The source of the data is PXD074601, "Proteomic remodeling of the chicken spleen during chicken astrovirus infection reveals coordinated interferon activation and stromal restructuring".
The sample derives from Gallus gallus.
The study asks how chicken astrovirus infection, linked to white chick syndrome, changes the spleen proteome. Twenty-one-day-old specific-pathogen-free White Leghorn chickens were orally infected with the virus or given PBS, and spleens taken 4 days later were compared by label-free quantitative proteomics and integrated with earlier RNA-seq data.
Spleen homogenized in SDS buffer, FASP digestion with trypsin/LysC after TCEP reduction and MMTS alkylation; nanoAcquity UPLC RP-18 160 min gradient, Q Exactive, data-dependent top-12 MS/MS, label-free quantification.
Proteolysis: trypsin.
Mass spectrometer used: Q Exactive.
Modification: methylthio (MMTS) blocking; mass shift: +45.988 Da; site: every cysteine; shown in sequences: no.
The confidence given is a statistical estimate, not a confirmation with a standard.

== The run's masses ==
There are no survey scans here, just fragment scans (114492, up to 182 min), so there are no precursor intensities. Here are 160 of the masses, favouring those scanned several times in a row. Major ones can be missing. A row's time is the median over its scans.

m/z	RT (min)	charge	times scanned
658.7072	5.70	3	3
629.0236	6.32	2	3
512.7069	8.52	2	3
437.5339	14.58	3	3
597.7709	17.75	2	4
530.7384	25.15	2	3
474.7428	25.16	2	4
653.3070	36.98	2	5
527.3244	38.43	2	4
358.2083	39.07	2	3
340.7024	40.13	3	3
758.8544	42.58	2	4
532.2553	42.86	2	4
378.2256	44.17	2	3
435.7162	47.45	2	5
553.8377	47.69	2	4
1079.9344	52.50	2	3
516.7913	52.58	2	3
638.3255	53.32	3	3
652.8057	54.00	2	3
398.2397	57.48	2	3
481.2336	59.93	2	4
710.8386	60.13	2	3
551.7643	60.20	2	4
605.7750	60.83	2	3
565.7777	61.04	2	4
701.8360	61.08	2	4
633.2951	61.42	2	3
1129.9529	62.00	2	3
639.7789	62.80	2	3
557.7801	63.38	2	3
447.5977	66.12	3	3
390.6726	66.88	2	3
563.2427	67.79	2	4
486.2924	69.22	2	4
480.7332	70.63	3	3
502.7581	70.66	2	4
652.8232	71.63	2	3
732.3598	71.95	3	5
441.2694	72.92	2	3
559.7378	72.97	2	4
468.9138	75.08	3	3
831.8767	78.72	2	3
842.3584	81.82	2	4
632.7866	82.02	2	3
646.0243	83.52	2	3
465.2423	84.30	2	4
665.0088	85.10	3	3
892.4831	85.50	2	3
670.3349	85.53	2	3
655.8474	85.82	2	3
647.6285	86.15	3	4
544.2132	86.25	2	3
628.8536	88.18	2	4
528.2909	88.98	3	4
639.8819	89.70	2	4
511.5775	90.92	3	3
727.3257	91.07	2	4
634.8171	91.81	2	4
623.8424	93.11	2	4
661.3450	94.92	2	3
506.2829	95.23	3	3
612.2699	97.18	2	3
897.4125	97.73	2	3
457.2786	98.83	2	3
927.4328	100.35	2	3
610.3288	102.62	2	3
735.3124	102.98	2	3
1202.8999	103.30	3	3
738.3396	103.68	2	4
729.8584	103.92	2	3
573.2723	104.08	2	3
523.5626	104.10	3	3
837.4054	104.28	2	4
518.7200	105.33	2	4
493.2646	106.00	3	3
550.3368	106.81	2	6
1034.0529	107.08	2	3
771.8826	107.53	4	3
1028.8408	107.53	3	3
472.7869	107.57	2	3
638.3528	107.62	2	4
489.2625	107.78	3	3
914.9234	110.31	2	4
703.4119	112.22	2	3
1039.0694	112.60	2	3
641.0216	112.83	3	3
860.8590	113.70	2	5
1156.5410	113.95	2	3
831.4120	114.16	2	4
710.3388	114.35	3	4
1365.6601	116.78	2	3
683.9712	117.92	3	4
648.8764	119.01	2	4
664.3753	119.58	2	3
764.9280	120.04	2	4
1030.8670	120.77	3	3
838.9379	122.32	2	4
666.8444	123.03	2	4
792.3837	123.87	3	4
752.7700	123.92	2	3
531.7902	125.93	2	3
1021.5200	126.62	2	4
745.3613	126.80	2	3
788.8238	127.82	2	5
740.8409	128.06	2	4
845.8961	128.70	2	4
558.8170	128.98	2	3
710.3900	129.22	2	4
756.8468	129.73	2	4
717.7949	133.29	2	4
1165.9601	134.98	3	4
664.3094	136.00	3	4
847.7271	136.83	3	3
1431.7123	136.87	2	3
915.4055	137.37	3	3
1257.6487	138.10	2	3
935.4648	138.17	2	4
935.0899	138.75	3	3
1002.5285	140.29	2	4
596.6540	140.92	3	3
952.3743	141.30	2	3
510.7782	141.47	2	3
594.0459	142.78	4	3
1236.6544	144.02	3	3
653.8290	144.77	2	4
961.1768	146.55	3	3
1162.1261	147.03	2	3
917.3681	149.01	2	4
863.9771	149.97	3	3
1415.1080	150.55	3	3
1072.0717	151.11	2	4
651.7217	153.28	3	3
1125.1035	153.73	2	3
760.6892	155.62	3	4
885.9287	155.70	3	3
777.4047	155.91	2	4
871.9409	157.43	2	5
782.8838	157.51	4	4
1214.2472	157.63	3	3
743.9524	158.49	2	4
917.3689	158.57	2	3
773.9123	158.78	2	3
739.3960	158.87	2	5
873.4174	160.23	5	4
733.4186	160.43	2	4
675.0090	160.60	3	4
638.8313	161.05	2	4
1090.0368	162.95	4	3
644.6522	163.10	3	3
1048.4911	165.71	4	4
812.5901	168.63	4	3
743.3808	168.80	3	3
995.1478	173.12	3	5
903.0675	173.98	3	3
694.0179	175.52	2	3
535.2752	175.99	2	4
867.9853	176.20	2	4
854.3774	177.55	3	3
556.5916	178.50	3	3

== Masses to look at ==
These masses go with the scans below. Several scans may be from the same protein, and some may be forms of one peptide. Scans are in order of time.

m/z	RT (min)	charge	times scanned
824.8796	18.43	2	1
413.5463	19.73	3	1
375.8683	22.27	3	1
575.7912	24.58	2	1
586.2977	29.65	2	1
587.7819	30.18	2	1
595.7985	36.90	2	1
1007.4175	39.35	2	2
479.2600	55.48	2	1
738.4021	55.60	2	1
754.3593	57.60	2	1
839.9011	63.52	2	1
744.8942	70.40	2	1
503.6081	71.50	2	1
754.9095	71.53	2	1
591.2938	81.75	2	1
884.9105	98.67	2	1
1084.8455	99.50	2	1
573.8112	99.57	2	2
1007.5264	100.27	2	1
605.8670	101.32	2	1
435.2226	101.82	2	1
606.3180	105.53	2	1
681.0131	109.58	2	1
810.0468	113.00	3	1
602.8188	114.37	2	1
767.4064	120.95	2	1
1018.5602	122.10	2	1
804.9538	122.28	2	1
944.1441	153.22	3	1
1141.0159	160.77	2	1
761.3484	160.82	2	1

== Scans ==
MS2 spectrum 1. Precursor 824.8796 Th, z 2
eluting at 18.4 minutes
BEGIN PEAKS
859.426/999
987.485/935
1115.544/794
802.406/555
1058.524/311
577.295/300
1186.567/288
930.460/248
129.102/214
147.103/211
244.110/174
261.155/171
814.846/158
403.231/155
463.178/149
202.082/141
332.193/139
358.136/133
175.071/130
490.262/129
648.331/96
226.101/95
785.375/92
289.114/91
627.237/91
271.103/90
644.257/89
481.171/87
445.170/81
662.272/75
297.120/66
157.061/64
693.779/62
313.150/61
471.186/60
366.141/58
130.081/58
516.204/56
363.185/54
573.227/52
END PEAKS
Suggested sequence: SSSNSAGAGAGPGASSAANK
Estimated confidence: very high, 98%
Other possibilities: n/a
Peak identities: 261.155 [y_2+]; 332.193 [y_3+]; 403.231 [y_4+]; 490.262 [y_5+]; 577.295 [y_6+]; 648.331 [y_7+]; 802.406 [y_9+]; 859.426 [y_10+]; 930.460 [y_11+]; 987.485 [y_12+]; 1058.524 [y_13+]; 1115.544 [y_14+]; 175.071 [b_2+]; 463.178 [b_5+]; 662.272 [b_8+]; 129.102 [y_1-H2O+]; 785.375 [y_9-NH3+]; 157.061 [b_2-H2O+]; 358.136 [b_4-H2O+]; 445.170 [b_5-H2O+]; 516.204 [b_6-H2O+]; 573.227 [b_7-H2O+]; 644.257 [b_8-H2O+]; 202.082 [int SN]; 271.103 [int SSN-H2O]; 289.114 [int SSN]; 313.150 [int PGAS]

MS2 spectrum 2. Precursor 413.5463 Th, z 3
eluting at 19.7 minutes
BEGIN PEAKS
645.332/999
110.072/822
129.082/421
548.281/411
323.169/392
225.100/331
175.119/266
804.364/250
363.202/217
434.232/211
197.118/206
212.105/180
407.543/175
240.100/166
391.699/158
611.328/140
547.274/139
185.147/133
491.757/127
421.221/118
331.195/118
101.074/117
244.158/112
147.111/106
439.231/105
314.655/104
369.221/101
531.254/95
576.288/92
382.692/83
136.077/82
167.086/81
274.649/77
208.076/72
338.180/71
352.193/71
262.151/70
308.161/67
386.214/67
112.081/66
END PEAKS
Suggested sequence: QQLSHPNATSR
Estimated confidence: very high, 99%
Other possibilities: n/a
Peak identities: 175.119 [y_1+]; 262.151 [y_2+]; 363.202 [y_3+]; 434.232 [y_4+]; 548.281 [y_5+]; 645.332 [y_6+]; 323.169 [y_6++]; 391.699 [y_7++]; 491.757 [y_9++]; 531.254 [y_5-NH3+]; 314.655 [y_6-NH3++]; 382.692 [y_7-H2O++]; 547.274 [y_10-NH3++]; 240.100 [b_2-NH3+]; 439.231 [b_4-H2O+]; 576.288 [b_5-H2O+]; 407.543 [precursor-H2O+++]; 212.105 [int PN]; 225.100 [int SH]; 338.180 [int LSH]; 110.072 [immonium H]

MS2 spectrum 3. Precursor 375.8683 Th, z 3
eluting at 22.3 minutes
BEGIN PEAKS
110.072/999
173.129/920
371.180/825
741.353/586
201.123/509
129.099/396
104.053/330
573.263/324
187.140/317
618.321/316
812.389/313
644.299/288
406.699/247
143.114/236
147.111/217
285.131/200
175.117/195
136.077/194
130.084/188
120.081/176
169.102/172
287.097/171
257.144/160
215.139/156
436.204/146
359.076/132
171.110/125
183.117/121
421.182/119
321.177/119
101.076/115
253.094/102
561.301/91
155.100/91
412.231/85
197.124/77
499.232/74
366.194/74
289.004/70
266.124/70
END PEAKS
Suggested sequence: ITVAPAHDSSK
Estimated confidence: very high, 99%
Other possibilities: n/a
Peak identities: 147.111 [y_1+]; 321.177 [y_3+]; 436.204 [y_4+]; 573.263 [y_5+]; 644.299 [y_6+]; 741.353 [y_7+]; 371.180 [y_7++]; 812.389 [y_8+]; 406.699 [y_8++]; 215.139 [b_2+]; 173.129 [int TV-CO]; 201.123 [int TV]; 253.094 [int HD]; 421.182 [int PAHD]; 110.072 [immonium H]

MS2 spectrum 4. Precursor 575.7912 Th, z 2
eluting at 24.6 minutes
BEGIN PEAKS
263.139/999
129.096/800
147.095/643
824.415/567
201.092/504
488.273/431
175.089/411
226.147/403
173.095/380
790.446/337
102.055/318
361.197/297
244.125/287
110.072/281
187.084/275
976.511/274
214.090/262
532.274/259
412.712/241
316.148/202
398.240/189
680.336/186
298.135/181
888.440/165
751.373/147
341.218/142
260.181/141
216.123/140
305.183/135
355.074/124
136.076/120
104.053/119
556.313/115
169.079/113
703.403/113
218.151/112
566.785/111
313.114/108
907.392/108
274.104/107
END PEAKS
Suggested sequence: SSGESSKPKPF
Estimated confidence: very high, 99%
Other possibilities: n/a
Peak identities: 263.139 [y_2+]; 790.446 [y_7+]; 976.511 [y_9+]; 532.274 [y_10++]; 888.440 [b_9+]; 566.785 [precursor-H2O++]; 274.104 [int SGE]; 102.055 [immonium E]

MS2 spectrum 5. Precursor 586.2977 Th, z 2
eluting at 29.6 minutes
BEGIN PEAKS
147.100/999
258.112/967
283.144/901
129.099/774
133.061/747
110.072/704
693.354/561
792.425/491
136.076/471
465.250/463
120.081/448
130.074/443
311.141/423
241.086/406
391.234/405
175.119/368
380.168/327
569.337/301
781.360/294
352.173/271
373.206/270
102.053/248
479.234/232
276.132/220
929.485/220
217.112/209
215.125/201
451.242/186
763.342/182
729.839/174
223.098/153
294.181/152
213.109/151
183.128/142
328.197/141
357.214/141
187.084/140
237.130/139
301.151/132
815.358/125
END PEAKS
Suggested sequence: GGQHVTNSPFK
Estimated confidence: very high, 99%
Other possibilities: n/a
Peak identities: 294.181 [y_2+]; 391.234 [y_3+]; 693.354 [y_6+]; 792.425 [y_7+]; 929.485 [y_8+]; 465.250 [y_8++]; 380.168 [b_4+]; 479.234 [b_5+]; 781.360 [b_8+]; 763.342 [b_8-H2O+]; 352.173 [a_4+]; 451.242 [a_5+]; 110.072 [immonium H]; 120.081 [immonium F]

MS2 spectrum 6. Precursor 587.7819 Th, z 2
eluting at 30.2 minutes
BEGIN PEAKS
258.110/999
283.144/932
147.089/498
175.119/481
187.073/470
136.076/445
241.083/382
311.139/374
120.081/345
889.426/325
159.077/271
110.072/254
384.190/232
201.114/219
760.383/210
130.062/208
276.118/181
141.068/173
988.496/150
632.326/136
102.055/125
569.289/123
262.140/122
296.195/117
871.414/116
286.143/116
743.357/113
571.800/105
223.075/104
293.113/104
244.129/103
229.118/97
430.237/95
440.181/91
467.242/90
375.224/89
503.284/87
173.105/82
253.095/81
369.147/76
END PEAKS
Suggested sequence: GEVEQEQLDK
Estimated confidence: very high, 99%
Other possibilities: n/a
Peak identities: 262.140 [y_2+]; 375.224 [y_3+]; 503.284 [y_4+]; 632.326 [y_5+]; 760.383 [y_6+]; 889.426 [y_7+]; 988.496 [y_8+]; 187.073 [b_2+]; 286.143 [b_3+]; 244.129 [y_2-H2O+]; 743.357 [y_6-NH3+]; 871.414 [y_7-H2O+]; 159.077 [a_2+]; 102.055 [immonium E]

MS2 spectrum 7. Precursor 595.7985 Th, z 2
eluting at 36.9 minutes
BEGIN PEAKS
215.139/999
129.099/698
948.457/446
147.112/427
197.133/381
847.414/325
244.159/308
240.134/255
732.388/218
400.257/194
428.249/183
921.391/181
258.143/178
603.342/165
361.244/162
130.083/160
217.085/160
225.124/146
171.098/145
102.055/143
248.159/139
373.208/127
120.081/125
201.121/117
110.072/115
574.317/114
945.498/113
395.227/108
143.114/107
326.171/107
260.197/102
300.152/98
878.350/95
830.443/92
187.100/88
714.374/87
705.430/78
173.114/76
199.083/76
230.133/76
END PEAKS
Suggested sequence: ELTDENQTLK
Estimated confidence: very high, 99%
Other possibilities: n/a
Peak identities: 147.112 [y_1+]; 260.197 [y_2+]; 361.244 [y_3+]; 603.342 [y_5+]; 732.388 [y_6+]; 847.414 [y_7+]; 948.457 [y_8+]; 714.374 [y_6-H2O+]; 225.124 [b_2-H2O+]; 326.171 [b_3-H2O+]; 102.055 [a_1+]; 215.139 [a_2+]

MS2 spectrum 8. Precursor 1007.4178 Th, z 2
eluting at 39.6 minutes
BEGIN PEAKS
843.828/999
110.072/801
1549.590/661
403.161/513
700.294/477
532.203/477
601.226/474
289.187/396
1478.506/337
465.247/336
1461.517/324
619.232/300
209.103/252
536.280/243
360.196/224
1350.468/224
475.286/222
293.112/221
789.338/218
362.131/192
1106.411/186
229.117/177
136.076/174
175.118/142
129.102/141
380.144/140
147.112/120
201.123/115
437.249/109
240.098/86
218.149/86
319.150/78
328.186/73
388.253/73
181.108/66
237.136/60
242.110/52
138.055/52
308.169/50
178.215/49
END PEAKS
Suggested sequence: DLVHAQEDDDEEEEGQR
Estimated confidence: very high, 99%
Other possibilities: n/a
Peak identities: 175.118 [y_1+]; 360.196 [y_3+]; 1106.411 [y_9+]; 1350.468 [y_11+]; 1549.590 [y_13+]; 843.828 [y_14++]; 229.117 [b_2+]; 328.186 [b_3+]; 465.247 [b_4+]; 536.280 [b_5+]; 1461.517 [y_12-NH3+]; 201.123 [a_2+]; 437.249 [a_4+]; 181.108 [int HA-CO]; 209.103 [int HA]; 237.136 [int VH]; 308.169 [int VHA]; 110.072 [immonium H]

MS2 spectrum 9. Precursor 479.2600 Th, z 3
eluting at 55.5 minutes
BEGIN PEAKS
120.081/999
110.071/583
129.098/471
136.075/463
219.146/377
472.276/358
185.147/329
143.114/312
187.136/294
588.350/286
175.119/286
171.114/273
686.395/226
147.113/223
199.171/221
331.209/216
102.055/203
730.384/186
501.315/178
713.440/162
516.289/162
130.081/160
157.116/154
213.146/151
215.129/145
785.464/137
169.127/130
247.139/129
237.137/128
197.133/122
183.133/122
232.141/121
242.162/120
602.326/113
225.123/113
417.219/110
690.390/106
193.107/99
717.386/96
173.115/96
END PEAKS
Suggested sequence: VSAHGPGLESGLVGR
Estimated confidence: high, 90%
Other possibilities: n/a
Peak identities: 175.119 [y_1+]; 232.141 [y_2+]; 331.209 [y_3+]; 501.315 [y_5+]; 588.350 [y_6+]; 717.386 [y_7+]; 102.055 [immonium E]; 110.071 [immonium H]

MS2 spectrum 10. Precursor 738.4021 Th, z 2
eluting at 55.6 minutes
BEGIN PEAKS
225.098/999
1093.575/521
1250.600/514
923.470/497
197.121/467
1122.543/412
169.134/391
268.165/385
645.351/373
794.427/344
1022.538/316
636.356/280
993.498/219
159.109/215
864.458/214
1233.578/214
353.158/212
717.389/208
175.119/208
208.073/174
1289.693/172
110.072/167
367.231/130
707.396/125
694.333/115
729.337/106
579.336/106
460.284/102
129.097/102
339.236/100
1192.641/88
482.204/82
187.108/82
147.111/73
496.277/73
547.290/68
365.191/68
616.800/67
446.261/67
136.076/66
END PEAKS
Suggested sequence: SVPVAVESAGPGLHR
Estimated confidence: very high, 99%
Other possibilities: n/a
Peak identities: 175.119 [y_1+]; 579.336 [y_5+]; 636.356 [y_6+]; 707.396 [y_7+]; 794.427 [y_8+]; 923.470 [y_9+]; 1022.538 [y_10+]; 1093.575 [y_11+]; 547.290 [y_11++]; 1192.641 [y_12+]; 1289.693 [y_13+]; 645.351 [y_13++]; 187.108 [b_2+]; 268.165 [int PVA]; 367.231 [int VPVA]; 496.277 [int PVAVE]; 110.072 [immonium H]

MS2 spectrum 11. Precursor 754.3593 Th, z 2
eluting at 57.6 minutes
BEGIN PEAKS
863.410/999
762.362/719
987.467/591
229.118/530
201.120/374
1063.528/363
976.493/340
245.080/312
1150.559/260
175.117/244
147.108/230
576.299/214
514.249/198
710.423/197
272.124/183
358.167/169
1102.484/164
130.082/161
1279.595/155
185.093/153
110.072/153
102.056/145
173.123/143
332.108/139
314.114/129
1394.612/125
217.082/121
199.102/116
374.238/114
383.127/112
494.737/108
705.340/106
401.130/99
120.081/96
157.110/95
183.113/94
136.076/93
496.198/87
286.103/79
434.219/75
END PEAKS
Suggested sequence: IDESSLTGESDQVK
Estimated confidence: very high, 99%
Other possibilities: n/a
Peak identities: 374.238 [y_3+]; 576.299 [y_5+]; 705.340 [y_6+]; 762.362 [y_7+]; 863.410 [y_8+]; 976.493 [y_9+]; 1063.528 [y_10+]; 1150.559 [y_11+]; 1279.595 [y_12+]; 229.118 [b_2+]; 217.082 [int ES]; 332.108 [int DES]; 102.056 [immonium E]

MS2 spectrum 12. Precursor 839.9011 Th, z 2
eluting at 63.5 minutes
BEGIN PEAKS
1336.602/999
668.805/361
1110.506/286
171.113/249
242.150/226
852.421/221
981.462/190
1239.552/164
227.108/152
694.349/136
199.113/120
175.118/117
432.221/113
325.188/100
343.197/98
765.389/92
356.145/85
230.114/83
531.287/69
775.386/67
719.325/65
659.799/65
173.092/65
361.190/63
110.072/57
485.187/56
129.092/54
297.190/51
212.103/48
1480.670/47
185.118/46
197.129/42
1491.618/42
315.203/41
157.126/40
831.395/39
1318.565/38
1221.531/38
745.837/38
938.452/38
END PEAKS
Suggested sequence: LGATPEEESAYVAGER
Estimated confidence: very high, 99%
Other possibilities: n/a
Peak identities: 175.118 [y_1+]; 432.221 [y_4+]; 531.287 [y_5+]; 694.349 [y_6+]; 765.389 [y_7+]; 852.421 [y_8+]; 981.462 [y_9+]; 1110.506 [y_10+]; 1239.552 [y_11+]; 1336.602 [y_12+]; 668.805 [y_12++]; 719.325 [y_13++]; 171.113 [b_2+]; 242.150 [b_3+]; 343.197 [b_4+]; 1221.531 [y_11-H2O+]; 659.799 [y_12-H2O++]; 745.837 [y_14-H2O++]; 325.188 [b_4-H2O+]; 315.203 [a_4+]; 173.092 [int AT]; 212.103 [int GAT-H2O]; 230.114 [int GAT]; 356.145 [int PEE]; 485.187 [int PEEE]

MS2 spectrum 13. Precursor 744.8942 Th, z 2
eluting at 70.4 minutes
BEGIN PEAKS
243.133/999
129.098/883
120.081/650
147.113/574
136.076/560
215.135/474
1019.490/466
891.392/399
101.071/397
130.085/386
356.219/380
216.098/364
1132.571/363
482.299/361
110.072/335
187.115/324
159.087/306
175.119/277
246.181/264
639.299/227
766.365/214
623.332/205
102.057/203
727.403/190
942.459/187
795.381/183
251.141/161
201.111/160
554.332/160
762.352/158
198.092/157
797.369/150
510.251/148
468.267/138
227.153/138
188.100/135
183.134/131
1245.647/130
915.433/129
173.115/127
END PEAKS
Suggested sequence: LEILKEEEEEVK selected as M+1
Estimated confidence: very high, 99%
Other possibilities: n/a
Peak identities: 147.113 [y_1+]; 246.181 [y_2+]; 762.352 [y_6+]; 891.392 [y_7+]; 1019.490 [y_8+]; 510.251 [y_8++]; 1132.571 [y_9+]; 1245.647 [y_10+]; 623.332 [y_10++]; 243.133 [b_2+]; 356.219 [b_3+]; 130.085 [y_1-NH3+]; 215.135 [a_2+]

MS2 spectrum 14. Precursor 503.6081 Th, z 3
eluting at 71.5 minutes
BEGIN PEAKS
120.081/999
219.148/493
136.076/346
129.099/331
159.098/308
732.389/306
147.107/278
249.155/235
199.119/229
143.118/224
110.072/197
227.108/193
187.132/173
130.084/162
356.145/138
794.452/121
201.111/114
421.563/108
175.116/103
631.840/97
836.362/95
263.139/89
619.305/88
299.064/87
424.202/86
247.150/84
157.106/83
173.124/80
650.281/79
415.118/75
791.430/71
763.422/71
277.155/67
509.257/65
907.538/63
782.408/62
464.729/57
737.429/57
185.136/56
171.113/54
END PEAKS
Suggested sequence: FVPEELGPHSVAVK
Estimated confidence: high, 90%
Other possibilities: n/a
Peak identities: 737.429 [y_7+]; 794.452 [y_8+]; 907.538 [y_9+]; 631.840 [y_12++]; 421.563 [y_12+++]; 130.084 [y_1-NH3+]; 219.148 [a_2+]; 356.145 [int PEE]; 110.072 [immonium H]; 120.081 [immonium F]

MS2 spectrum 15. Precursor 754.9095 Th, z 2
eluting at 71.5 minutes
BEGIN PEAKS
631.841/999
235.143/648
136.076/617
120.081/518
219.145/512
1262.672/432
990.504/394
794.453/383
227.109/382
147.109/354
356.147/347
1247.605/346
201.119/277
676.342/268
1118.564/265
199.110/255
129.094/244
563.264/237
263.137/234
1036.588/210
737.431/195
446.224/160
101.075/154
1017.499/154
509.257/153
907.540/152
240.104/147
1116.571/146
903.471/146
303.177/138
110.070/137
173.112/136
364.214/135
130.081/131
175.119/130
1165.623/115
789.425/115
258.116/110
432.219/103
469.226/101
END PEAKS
The same neutral mass as scan 14, in a different charge state and at about the same time. The peaks in common include that scan's y_7+, y_8+, y_9+ and y_12++.
Suggested sequence: FVPEELGPHSVAVK
Estimated confidence: high, 90%
Other possibilities: n/a
Peak identities: 737.431 [y_7+]; 794.453 [y_8+]; 907.540 [y_9+]; 1036.588 [y_10+]; 1165.623 [y_11+]; 1262.672 [y_12+]; 631.841 [y_12++]; 356.147 [int PEE]; 110.070 [immonium H]; 120.081 [immonium F]

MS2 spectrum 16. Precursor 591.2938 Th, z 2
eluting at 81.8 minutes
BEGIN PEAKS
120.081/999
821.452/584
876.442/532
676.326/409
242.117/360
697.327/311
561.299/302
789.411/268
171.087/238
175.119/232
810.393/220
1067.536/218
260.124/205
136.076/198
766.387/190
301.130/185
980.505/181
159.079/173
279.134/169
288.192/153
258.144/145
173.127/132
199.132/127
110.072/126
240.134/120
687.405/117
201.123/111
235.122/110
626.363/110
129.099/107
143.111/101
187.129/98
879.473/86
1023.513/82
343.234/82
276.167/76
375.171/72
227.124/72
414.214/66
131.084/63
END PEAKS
Suggested sequence: TGFSLDSGELR
Estimated confidence: very high, 99%
Other possibilities: n/a
Peak identities: 175.119 [y_1+]; 561.299 [y_5+]; 676.326 [y_6+]; 789.411 [y_7+]; 876.442 [y_8+]; 1023.513 [y_9+]; 375.171 [b_4-H2O+]; 120.081 [immonium F]

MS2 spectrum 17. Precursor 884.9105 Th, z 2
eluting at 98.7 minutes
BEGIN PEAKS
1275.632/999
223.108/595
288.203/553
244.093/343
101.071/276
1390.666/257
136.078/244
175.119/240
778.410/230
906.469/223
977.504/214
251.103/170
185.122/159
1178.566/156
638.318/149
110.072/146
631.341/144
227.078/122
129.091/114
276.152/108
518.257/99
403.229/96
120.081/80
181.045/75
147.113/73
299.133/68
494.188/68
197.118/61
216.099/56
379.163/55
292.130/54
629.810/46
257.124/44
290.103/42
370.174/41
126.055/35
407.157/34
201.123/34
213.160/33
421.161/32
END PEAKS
Suggested sequence: SYQDPSNAQFLDDIR
Estimated confidence: very high, 99%
Other possibilities: n/a
Peak identities: 175.119 [y_1+]; 288.203 [y_2+]; 403.229 [y_3+]; 518.257 [y_4+]; 631.341 [y_5+]; 778.410 [y_6+]; 906.469 [y_7+]; 977.504 [y_8+]; 1275.632 [y_11+]; 638.318 [y_11++]; 1390.666 [y_12+]; 251.103 [b_2+]; 379.163 [b_3+]; 494.188 [b_4+]; 629.810 [y_11-NH3++]; 223.108 [a_2+]; 216.099 [int QD-CO]; 244.093 [int QD]; 292.130 [int YQ]; 299.133 [int PSN]; 370.174 [int PSNA]; 407.157 [int YQD]; 101.071 [immonium Q]; 120.081 [immonium F]; 136.078 [immonium Y]

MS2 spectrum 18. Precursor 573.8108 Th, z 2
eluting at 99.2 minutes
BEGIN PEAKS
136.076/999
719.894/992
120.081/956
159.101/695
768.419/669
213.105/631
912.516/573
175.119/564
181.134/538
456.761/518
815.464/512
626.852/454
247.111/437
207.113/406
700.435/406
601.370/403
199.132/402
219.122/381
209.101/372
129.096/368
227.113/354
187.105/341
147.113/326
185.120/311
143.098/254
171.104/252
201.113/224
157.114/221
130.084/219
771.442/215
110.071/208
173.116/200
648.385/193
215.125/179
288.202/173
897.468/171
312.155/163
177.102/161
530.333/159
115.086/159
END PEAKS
Suggested sequence: YAPDVAELIR
Estimated confidence: very high, 99%
Other possibilities: n/a
Peak identities: 175.119 [y_1+]; 288.202 [y_2+]; 530.333 [y_4+]; 601.370 [y_5+]; 700.435 [y_6+]; 815.464 [y_7+]; 912.516 [y_8+]; 456.761 [y_8++]; 207.113 [a_2+]; 312.155 [int PDV]; 136.076 [immonium Y]

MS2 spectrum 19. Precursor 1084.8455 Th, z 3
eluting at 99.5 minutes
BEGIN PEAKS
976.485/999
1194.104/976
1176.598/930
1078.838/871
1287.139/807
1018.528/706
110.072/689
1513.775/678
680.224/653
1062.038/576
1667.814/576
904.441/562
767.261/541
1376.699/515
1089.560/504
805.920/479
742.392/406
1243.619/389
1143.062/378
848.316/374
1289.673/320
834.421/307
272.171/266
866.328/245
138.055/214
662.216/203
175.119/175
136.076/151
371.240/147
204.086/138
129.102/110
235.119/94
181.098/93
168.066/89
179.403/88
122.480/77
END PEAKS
Suggested sequence: DN[Ammonia-loss]GDGTHSVTYSPTAVGPHSLSIAYGGQEVPR
Estimated confidence: moderate, 65%
Other possibilities: n/a
Peak identities: 175.119 [y_1+]; 272.171 [y_2+]; 371.240 [y_3+]; 742.392 [y_7+]; 976.485 [y_9+]; 1089.560 [y_10+]; 1176.598 [y_11+]; 1289.673 [y_12+]; 1376.699 [y_13+]; 1513.775 [y_14+]; 805.920 [y_15++]; 834.421 [y_16++]; 1018.528 [y_20++]; 1062.038 [y_21++]; 1194.104 [y_23++]; 1243.619 [y_24++]; 1287.139 [y_25++]; 680.224 [b_7+]; 767.261 [b_8+]; 866.328 [b_9+]; 662.216 [b_7-H2O+]; 848.316 [b_9-H2O+]; 1078.838 [precursor-H2O+++]; 235.119 [int PH]; 110.072 [immonium H]; 136.076 [immonium Y]

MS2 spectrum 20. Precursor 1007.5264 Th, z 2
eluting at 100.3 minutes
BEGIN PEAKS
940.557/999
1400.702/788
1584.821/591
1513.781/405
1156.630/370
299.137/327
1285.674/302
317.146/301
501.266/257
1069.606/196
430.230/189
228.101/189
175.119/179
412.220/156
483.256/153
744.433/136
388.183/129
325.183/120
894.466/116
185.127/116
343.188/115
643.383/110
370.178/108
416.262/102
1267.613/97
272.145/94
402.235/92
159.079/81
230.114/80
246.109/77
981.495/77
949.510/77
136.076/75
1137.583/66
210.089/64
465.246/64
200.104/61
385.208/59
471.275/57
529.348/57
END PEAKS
Suggested sequence: ASSAIAIDESEPVTNIQIR
Estimated confidence: very high, 99%
Other possibilities: n/a
Peak identities: 175.119 [y_1+]; 416.262 [y_3+]; 529.348 [y_4+]; 643.383 [y_5+]; 744.433 [y_6+]; 940.557 [y_8+]; 1069.606 [y_9+]; 1156.630 [y_10+]; 1285.674 [y_11+]; 1400.702 [y_12+]; 1513.781 [y_13+]; 1584.821 [y_14+]; 159.079 [b_2+]; 246.109 [b_3+]; 317.146 [b_4+]; 430.230 [b_5+]; 501.266 [b_6+]; 228.101 [b_3-H2O+]; 299.137 [b_4-H2O+]; 412.220 [b_5-H2O+]; 483.256 [b_6-H2O+]; 402.235 [a_5+]; 185.127 [int AI]

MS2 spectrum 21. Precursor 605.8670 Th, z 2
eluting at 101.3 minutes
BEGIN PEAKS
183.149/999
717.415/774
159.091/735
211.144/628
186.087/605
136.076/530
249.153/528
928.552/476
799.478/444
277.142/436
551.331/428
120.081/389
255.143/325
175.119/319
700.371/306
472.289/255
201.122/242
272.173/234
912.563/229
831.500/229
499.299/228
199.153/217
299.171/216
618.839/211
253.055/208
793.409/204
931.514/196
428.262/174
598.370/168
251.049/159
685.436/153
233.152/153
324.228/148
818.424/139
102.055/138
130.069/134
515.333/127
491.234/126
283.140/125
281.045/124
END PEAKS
Suggested sequence: ANLLNAVIVQR
Estimated confidence: very high, 99%
Other possibilities: n/a
Peak identities: 175.119 [y_1+]; 515.333 [y_4+]; 685.436 [y_6+]; 799.478 [y_7+]; 912.563 [y_8+]; 186.087 [b_2+]; 299.171 [b_3+]

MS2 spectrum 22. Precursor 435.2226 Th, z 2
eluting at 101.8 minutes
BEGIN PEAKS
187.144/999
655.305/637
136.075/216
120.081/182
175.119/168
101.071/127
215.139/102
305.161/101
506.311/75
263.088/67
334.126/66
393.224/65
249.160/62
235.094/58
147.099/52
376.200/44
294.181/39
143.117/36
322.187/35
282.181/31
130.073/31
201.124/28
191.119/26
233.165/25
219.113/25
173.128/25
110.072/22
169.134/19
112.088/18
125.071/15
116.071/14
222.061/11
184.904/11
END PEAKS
Suggested sequence: TICLAFR
Estimated confidence: very high, 99%
Other possibilities: n/a
Peak identities: 175.119 [y_1+]; 322.187 [y_2+]; 393.224 [y_3+]; 506.311 [y_4+]; 655.305 [y_5+]; 215.139 [b_2+]; 305.161 [y_2-NH3+]; 376.200 [y_3-NH3+]; 187.144 [a_2+]; 191.119 [int AF-CO]; 219.113 [int AF]; 235.094 [int IC-CO]; 263.088 [int IC]; 334.126 [int CLA]; 112.088 [immonium R-NH3]; 120.081 [immonium F]

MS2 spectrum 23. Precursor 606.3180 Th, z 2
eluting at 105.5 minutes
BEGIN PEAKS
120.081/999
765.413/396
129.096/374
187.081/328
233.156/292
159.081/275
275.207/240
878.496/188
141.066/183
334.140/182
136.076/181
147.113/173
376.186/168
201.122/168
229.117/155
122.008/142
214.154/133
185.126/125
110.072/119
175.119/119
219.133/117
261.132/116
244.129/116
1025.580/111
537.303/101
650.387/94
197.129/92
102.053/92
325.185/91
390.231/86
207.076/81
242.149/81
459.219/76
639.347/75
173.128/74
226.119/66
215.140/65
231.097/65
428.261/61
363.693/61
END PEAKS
Suggested sequence: no reliable match

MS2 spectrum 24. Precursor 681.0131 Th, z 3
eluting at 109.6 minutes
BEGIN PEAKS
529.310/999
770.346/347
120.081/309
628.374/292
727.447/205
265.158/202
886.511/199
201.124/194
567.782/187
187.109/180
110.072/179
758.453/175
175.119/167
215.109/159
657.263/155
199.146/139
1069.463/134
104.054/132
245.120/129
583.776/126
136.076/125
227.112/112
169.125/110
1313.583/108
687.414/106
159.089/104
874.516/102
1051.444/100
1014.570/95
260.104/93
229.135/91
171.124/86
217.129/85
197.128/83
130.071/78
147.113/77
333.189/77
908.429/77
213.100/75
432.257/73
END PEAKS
Suggested sequence: FNEEHIPDSPFVVPVASR selected as M+1
Estimated confidence: very high, 99%
Other possibilities: n/a
Peak identities: 175.119 [y_1+]; 333.189 [y_3+]; 432.257 [y_4+]; 529.310 [y_5+]; 265.158 [y_5++]; 628.374 [y_6+]; 727.447 [y_7+]; 874.516 [y_8+]; 657.263 [b_5+]; 770.346 [b_6+]; 1069.463 [b_9+]; 1313.583 [b_11+]; 1051.444 [b_9-H2O+]; 197.128 [int VP]; 199.146 [int VV]; 110.072 [immonium H]; 120.081 [immonium F]

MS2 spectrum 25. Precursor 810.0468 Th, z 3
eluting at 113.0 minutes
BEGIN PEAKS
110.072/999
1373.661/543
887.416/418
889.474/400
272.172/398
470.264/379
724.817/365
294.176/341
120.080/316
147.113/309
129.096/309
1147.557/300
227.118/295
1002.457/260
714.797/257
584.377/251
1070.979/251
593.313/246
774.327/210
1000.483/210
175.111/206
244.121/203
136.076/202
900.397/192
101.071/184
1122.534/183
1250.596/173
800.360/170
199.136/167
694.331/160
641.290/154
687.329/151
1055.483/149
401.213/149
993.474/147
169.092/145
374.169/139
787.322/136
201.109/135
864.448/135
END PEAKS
Suggested sequence: SSIHNFMTHPEFILEEDEPR
Estimated confidence: high, 90%
Other possibilities: n/a
Peak identities: 272.172 [y_2+]; 401.213 [y_3+]; 201.109 [y_3++]; 774.327 [y_6+]; 887.416 [y_7+]; 1000.483 [y_8+]; 1147.557 [y_9+]; 1373.661 [y_11+]; 687.329 [y_11++]; 1002.457 [y_16++]; 1070.979 [y_17++]; 1055.483 [b_9+]; 641.290 [b_11++]; 993.474 [y_16-H2O++]; 900.397 [b_8-H2O+]; 374.169 [int PEF]; 110.072 [immonium H]; 120.080 [immonium F]

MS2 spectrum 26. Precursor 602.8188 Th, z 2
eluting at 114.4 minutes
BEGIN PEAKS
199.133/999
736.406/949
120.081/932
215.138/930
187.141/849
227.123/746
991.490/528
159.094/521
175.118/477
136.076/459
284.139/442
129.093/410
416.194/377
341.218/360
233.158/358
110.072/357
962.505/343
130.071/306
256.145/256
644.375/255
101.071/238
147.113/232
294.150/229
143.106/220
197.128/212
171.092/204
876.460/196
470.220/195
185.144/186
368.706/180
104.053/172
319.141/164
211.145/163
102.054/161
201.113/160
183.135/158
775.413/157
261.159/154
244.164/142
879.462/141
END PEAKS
Suggested sequence: ELPEPLMTFK
Estimated confidence: very low, 30%
Other possibilities: n/a
Peak identities: 147.113 [y_1+]; 736.406 [y_6+]; 368.706 [y_6++]; 962.505 [y_8+]; 102.054 [a_1+]; 215.138 [a_2+]; 104.053 [immonium M]; 120.081 [immonium F]

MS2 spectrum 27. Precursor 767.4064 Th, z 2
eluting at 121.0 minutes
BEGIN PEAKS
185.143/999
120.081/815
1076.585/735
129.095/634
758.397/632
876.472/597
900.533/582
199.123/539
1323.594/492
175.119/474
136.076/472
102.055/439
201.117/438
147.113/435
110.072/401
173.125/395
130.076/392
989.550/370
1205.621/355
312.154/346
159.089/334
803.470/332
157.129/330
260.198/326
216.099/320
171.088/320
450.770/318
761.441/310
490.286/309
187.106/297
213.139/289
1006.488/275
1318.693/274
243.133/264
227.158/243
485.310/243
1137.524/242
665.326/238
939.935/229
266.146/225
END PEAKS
Suggested sequence: QSLESLDSALTELK
Estimated confidence: very high, 99%
Other possibilities: n/a
Peak identities: 147.113 [y_1+]; 260.198 [y_2+]; 490.286 [y_4+]; 761.441 [y_7+]; 876.472 [y_8+]; 989.550 [y_9+]; 1076.585 [y_10+]; 1205.621 [y_11+]; 1318.693 [y_12+]; 216.099 [b_2+]; 312.154 [b_3-NH3+]; 758.397 [precursor-H2O++]; 102.055 [immonium E]

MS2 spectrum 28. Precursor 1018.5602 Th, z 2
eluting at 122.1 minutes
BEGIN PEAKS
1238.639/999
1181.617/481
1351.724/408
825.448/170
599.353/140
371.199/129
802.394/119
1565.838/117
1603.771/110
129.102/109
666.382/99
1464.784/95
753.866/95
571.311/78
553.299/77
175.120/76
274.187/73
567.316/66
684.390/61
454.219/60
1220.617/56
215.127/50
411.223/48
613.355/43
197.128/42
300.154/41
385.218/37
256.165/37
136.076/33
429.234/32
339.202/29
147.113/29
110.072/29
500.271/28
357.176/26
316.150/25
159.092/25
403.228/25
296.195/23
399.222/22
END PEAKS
Suggested sequence: AALDVTLLGPTGTPEPVEVR selected as M+1
Estimated confidence: very high, 99%
Other possibilities: n/a
Peak identities: 175.120 [y_1+]; 274.187 [y_2+]; 403.228 [y_3+]; 599.353 [y_5+]; 825.448 [y_7+]; 1181.617 [y_11+]; 1238.639 [y_12+]; 1351.724 [y_13+]; 1464.784 [y_14+]; 1565.838 [y_15+]; 256.165 [b_3+]; 371.199 [b_4+]; 571.311 [b_6+]; 684.390 [b_7+]; 385.218 [y_3-H2O+]; 1220.617 [y_12-H2O+]; 553.299 [b_6-H2O+]; 666.382 [b_7-H2O+]; 197.128 [int PV]; 300.154 [int ALD]; 316.150 [int DVT]; 357.176 [int PTGT]; 399.222 [int ALDV]; 429.234 [int LDVT]

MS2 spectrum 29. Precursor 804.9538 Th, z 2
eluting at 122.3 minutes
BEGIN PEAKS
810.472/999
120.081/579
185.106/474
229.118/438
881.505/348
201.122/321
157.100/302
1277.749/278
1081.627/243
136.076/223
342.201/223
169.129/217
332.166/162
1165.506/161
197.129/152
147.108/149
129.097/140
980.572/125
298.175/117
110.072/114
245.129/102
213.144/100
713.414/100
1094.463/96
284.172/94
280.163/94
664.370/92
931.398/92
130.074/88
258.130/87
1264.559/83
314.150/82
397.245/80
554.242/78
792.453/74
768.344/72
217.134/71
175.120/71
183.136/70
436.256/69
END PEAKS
Suggested sequence: SPFPVTVAPPLQLDK
Estimated confidence: high, 90%
Other possibilities: n/a
Peak identities: 713.414 [y_6+]; 810.472 [y_7+]; 881.505 [y_8+]; 980.572 [y_9+]; 1081.627 [y_10+]; 1277.749 [y_12+]; 332.166 [b_3+]; 792.453 [y_7-H2O+]; 314.150 [b_3-H2O+]; 157.100 [a_2+]; 197.129 [int PV]; 201.122 [int VT]; 217.134 [int PF-CO]; 229.118 [int LD]; 245.129 [int PF]; 280.163 [int PVT-H2O]; 298.175 [int PVT]; 397.245 [int PVTV]; 436.256 [int PPLQ]; 664.370 [int PPLQLD]; 120.081 [immonium F]

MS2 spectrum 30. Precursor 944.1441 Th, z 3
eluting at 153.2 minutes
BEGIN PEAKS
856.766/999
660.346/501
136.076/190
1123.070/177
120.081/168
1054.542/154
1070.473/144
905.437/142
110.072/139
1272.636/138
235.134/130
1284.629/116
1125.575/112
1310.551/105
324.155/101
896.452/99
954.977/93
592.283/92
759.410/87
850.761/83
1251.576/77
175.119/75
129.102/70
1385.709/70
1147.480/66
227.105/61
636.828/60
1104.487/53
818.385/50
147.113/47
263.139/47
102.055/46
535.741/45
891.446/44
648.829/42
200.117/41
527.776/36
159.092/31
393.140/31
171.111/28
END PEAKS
Suggested sequence: YVPPEPGDYSLNILFAGTHVPGSPFR
Estimated confidence: high, 90%
Other possibilities: n/a
Peak identities: 175.119 [y_1+]; 660.346 [y_6+]; 759.410 [y_7+]; 1054.542 [y_10+]; 527.776 [y_10++]; 1125.575 [y_11+]; 1272.636 [y_12+]; 636.828 [y_12++]; 1385.709 [y_13+]; 1123.070 [y_21++]; 1284.629 [y_24++]; 856.766 [y_24+++]; 263.139 [b_2+]; 324.155 [int PPE]; 102.055 [immonium E]; 110.072 [immonium H]; 120.081 [immonium F]; 136.076 [immonium Y]

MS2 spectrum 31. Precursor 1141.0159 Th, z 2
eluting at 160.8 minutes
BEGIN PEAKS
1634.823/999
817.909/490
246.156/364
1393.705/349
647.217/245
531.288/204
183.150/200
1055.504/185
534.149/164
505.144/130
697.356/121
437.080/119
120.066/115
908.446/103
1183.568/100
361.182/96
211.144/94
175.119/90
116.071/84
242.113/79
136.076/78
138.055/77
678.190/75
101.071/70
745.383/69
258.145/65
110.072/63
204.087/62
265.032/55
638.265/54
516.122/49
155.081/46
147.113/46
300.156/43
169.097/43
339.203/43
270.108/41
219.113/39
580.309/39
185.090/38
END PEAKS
Suggested sequence: CDGDPLPGSPLQFYVDAVDAR
Estimated confidence: very high, 99%
Other possibilities: n/a
Peak identities: 175.119 [y_1+]; 246.156 [y_2+]; 361.182 [y_3+]; 531.288 [y_5+]; 745.383 [y_7+]; 908.446 [y_8+]; 1055.504 [y_9+]; 1183.568 [y_10+]; 1393.705 [y_12+]; 697.356 [y_12++]; 1634.823 [y_15+]; 817.909 [y_15++]; 265.032 [b_2+]; 437.080 [b_4+]; 647.217 [b_6+]; 516.122 [b_5-H2O+]; 155.081 [int PG]; 183.150 [int PL-CO]; 185.090 [int SP]; 211.144 [int PL]; 242.113 [int PGS]; 270.108 [int GDP]; 339.203 [int PLQ]; 580.309 [int PGSPLQ]; 101.071 [immonium Q]; 136.076 [immonium Y]

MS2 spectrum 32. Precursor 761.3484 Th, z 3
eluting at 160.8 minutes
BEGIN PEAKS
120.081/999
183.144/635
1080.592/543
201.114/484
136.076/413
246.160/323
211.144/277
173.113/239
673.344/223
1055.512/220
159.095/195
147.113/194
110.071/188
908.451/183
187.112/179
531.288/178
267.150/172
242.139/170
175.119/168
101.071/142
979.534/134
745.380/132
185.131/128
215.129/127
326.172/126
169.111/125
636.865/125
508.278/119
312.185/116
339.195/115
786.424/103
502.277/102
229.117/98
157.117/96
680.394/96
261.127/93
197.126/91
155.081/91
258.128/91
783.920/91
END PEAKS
Suggested sequence: CDGDPLPGSPLQFYVDAVDAR selected as M+1
Estimated confidence: high, 90%
Other possibilities: n/a
Peak identities: 175.119 [y_1+]; 246.160 [y_2+]; 531.288 [y_5+]; 745.380 [y_7+]; 908.451 [y_8+]; 1055.512 [y_9+]; 326.172 [int DPL]; 101.071 [immonium Q]; 120.081 [immonium F]; 136.076 [immonium Y]

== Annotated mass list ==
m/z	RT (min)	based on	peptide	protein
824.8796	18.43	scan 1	SSSNSAGAGAGPGASSAANK	SH3BP1
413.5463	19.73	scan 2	QQLSHPNATSR	SH3BP1
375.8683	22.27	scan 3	ITVAPAHDSSK	CgABP260 (Q90WF0)
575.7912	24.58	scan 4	SSGESSKPKPF	NSFL1C
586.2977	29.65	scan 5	GGQHVTNSPFK	CgABP260 (Q90WF0)
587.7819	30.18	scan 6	GEVEQEQLDK	ATP2B4
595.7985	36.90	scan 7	ELTDENQTLK	NSFL1C
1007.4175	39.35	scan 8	DLVHAQEDDDEEEEGQR	NSFL1C
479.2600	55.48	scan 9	VSAHGPGLESGLVGR	CgABP260 (Q90WF0)
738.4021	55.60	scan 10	SVPVAVESAGPGLHR	CgABP260 (Q90WF0)
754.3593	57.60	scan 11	IDESSLTGESDQVK	ATP2B4
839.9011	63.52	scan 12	LGATPEEESAYVAGER	NSFL1C
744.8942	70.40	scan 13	LEILKEEEEEVK selected as M+1	SH3BP1
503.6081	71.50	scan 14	FVPEELGPHSVAVK	CgABP260 (Q90WF0)
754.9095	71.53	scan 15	FVPEELGPHSVAVK	CgABP260 (Q90WF0)
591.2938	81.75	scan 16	TGFSLDSGELR	NSFL1C
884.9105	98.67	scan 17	SYQDPSNAQFLDDIR	NSFL1C
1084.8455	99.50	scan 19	DN[Ammonia-loss]GDGTHSVTYSPTAVGPHSLSIAYGGQEVPR (uncertain)	CgABP260 (Q90WF0), if the peptide is right
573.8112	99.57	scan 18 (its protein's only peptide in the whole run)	YAPDVAELIR	PIGU (rests on one peptide)
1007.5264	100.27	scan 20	ASSAIAIDESEPVTNIQIR	NSFL1C
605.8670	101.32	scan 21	ANLLNAVIVQR	NSFL1C
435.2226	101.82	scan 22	TICLAFR	ATP2B4
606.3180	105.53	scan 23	unknown	-
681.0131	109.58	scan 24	FNEEHIPDSPFVVPVASR selected as M+1	CgABP260 (Q90WF0)
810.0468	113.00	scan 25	SSIHNFMTHPEFILEEDEPR	ATP2B4
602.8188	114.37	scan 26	ELPEPLMTFK (only a guess)	SH3BP1, if the peptide is right
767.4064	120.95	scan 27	QSLESLDSALTELK	SH3BP1
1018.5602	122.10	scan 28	AALDVTLLGPTGTPEPVEVR selected as M+1	CgABP260 (Q90WF0)
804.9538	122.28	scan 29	SPFPVTVAPPLQLDK	CgABP260 (Q90WF0)
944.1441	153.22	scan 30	YVPPEPGDYSLNILFAGTHVPGSPFR	CgABP260 (Q90WF0)
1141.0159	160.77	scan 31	CDGDPLPGSPLQFYVDAVDAR	CgABP260 (Q90WF0)
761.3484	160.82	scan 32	CDGDPLPGSPLQFYVDAVDAR selected as M+1	CgABP260 (Q90WF0)

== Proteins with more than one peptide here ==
- Scans 1, 2, 13 and 27: 4 peptides of SH3 domain binding protein 1 (SH3BP1, A0A8V0YMG6). These scans cover residues 11-21, 166-197 and 238-251 of its 642 residues. Scan 26 may belong here too.
- Scans 3, 5, 9, 10, 14, 15, 24, 28, 29, 30, 31 and 32: 10 peptides of CgABP260 (Q90WF0). These scans cover residues 850-860, 944-958, 1000-1014, 1110-1135, 1342-1356, 1464-1483, 1781-1801, 1961-1971, 2213-2226 and 2322-2339 of its 2658 residues. Scan 19 may belong here too.
- Scans 4, 7, 8, 12, 16, 17, 20 and 21: 8 peptides of NSFL1 cofactor p47 (NSFL1C, Q5ZK10). These scans cover residues 76-92, 139-149, 156-171, 188-213, 282-300, 346-355 and 357-367 of its 369 residues.
- Scans 6, 11, 22 and 25: 4 peptides of Calcium-transporting ATPase (ATP2B4, A0A1D5PJX0). These scans cover residues 235-248, 638-644, 738-747 and 1129-1148 of its 1208 residues.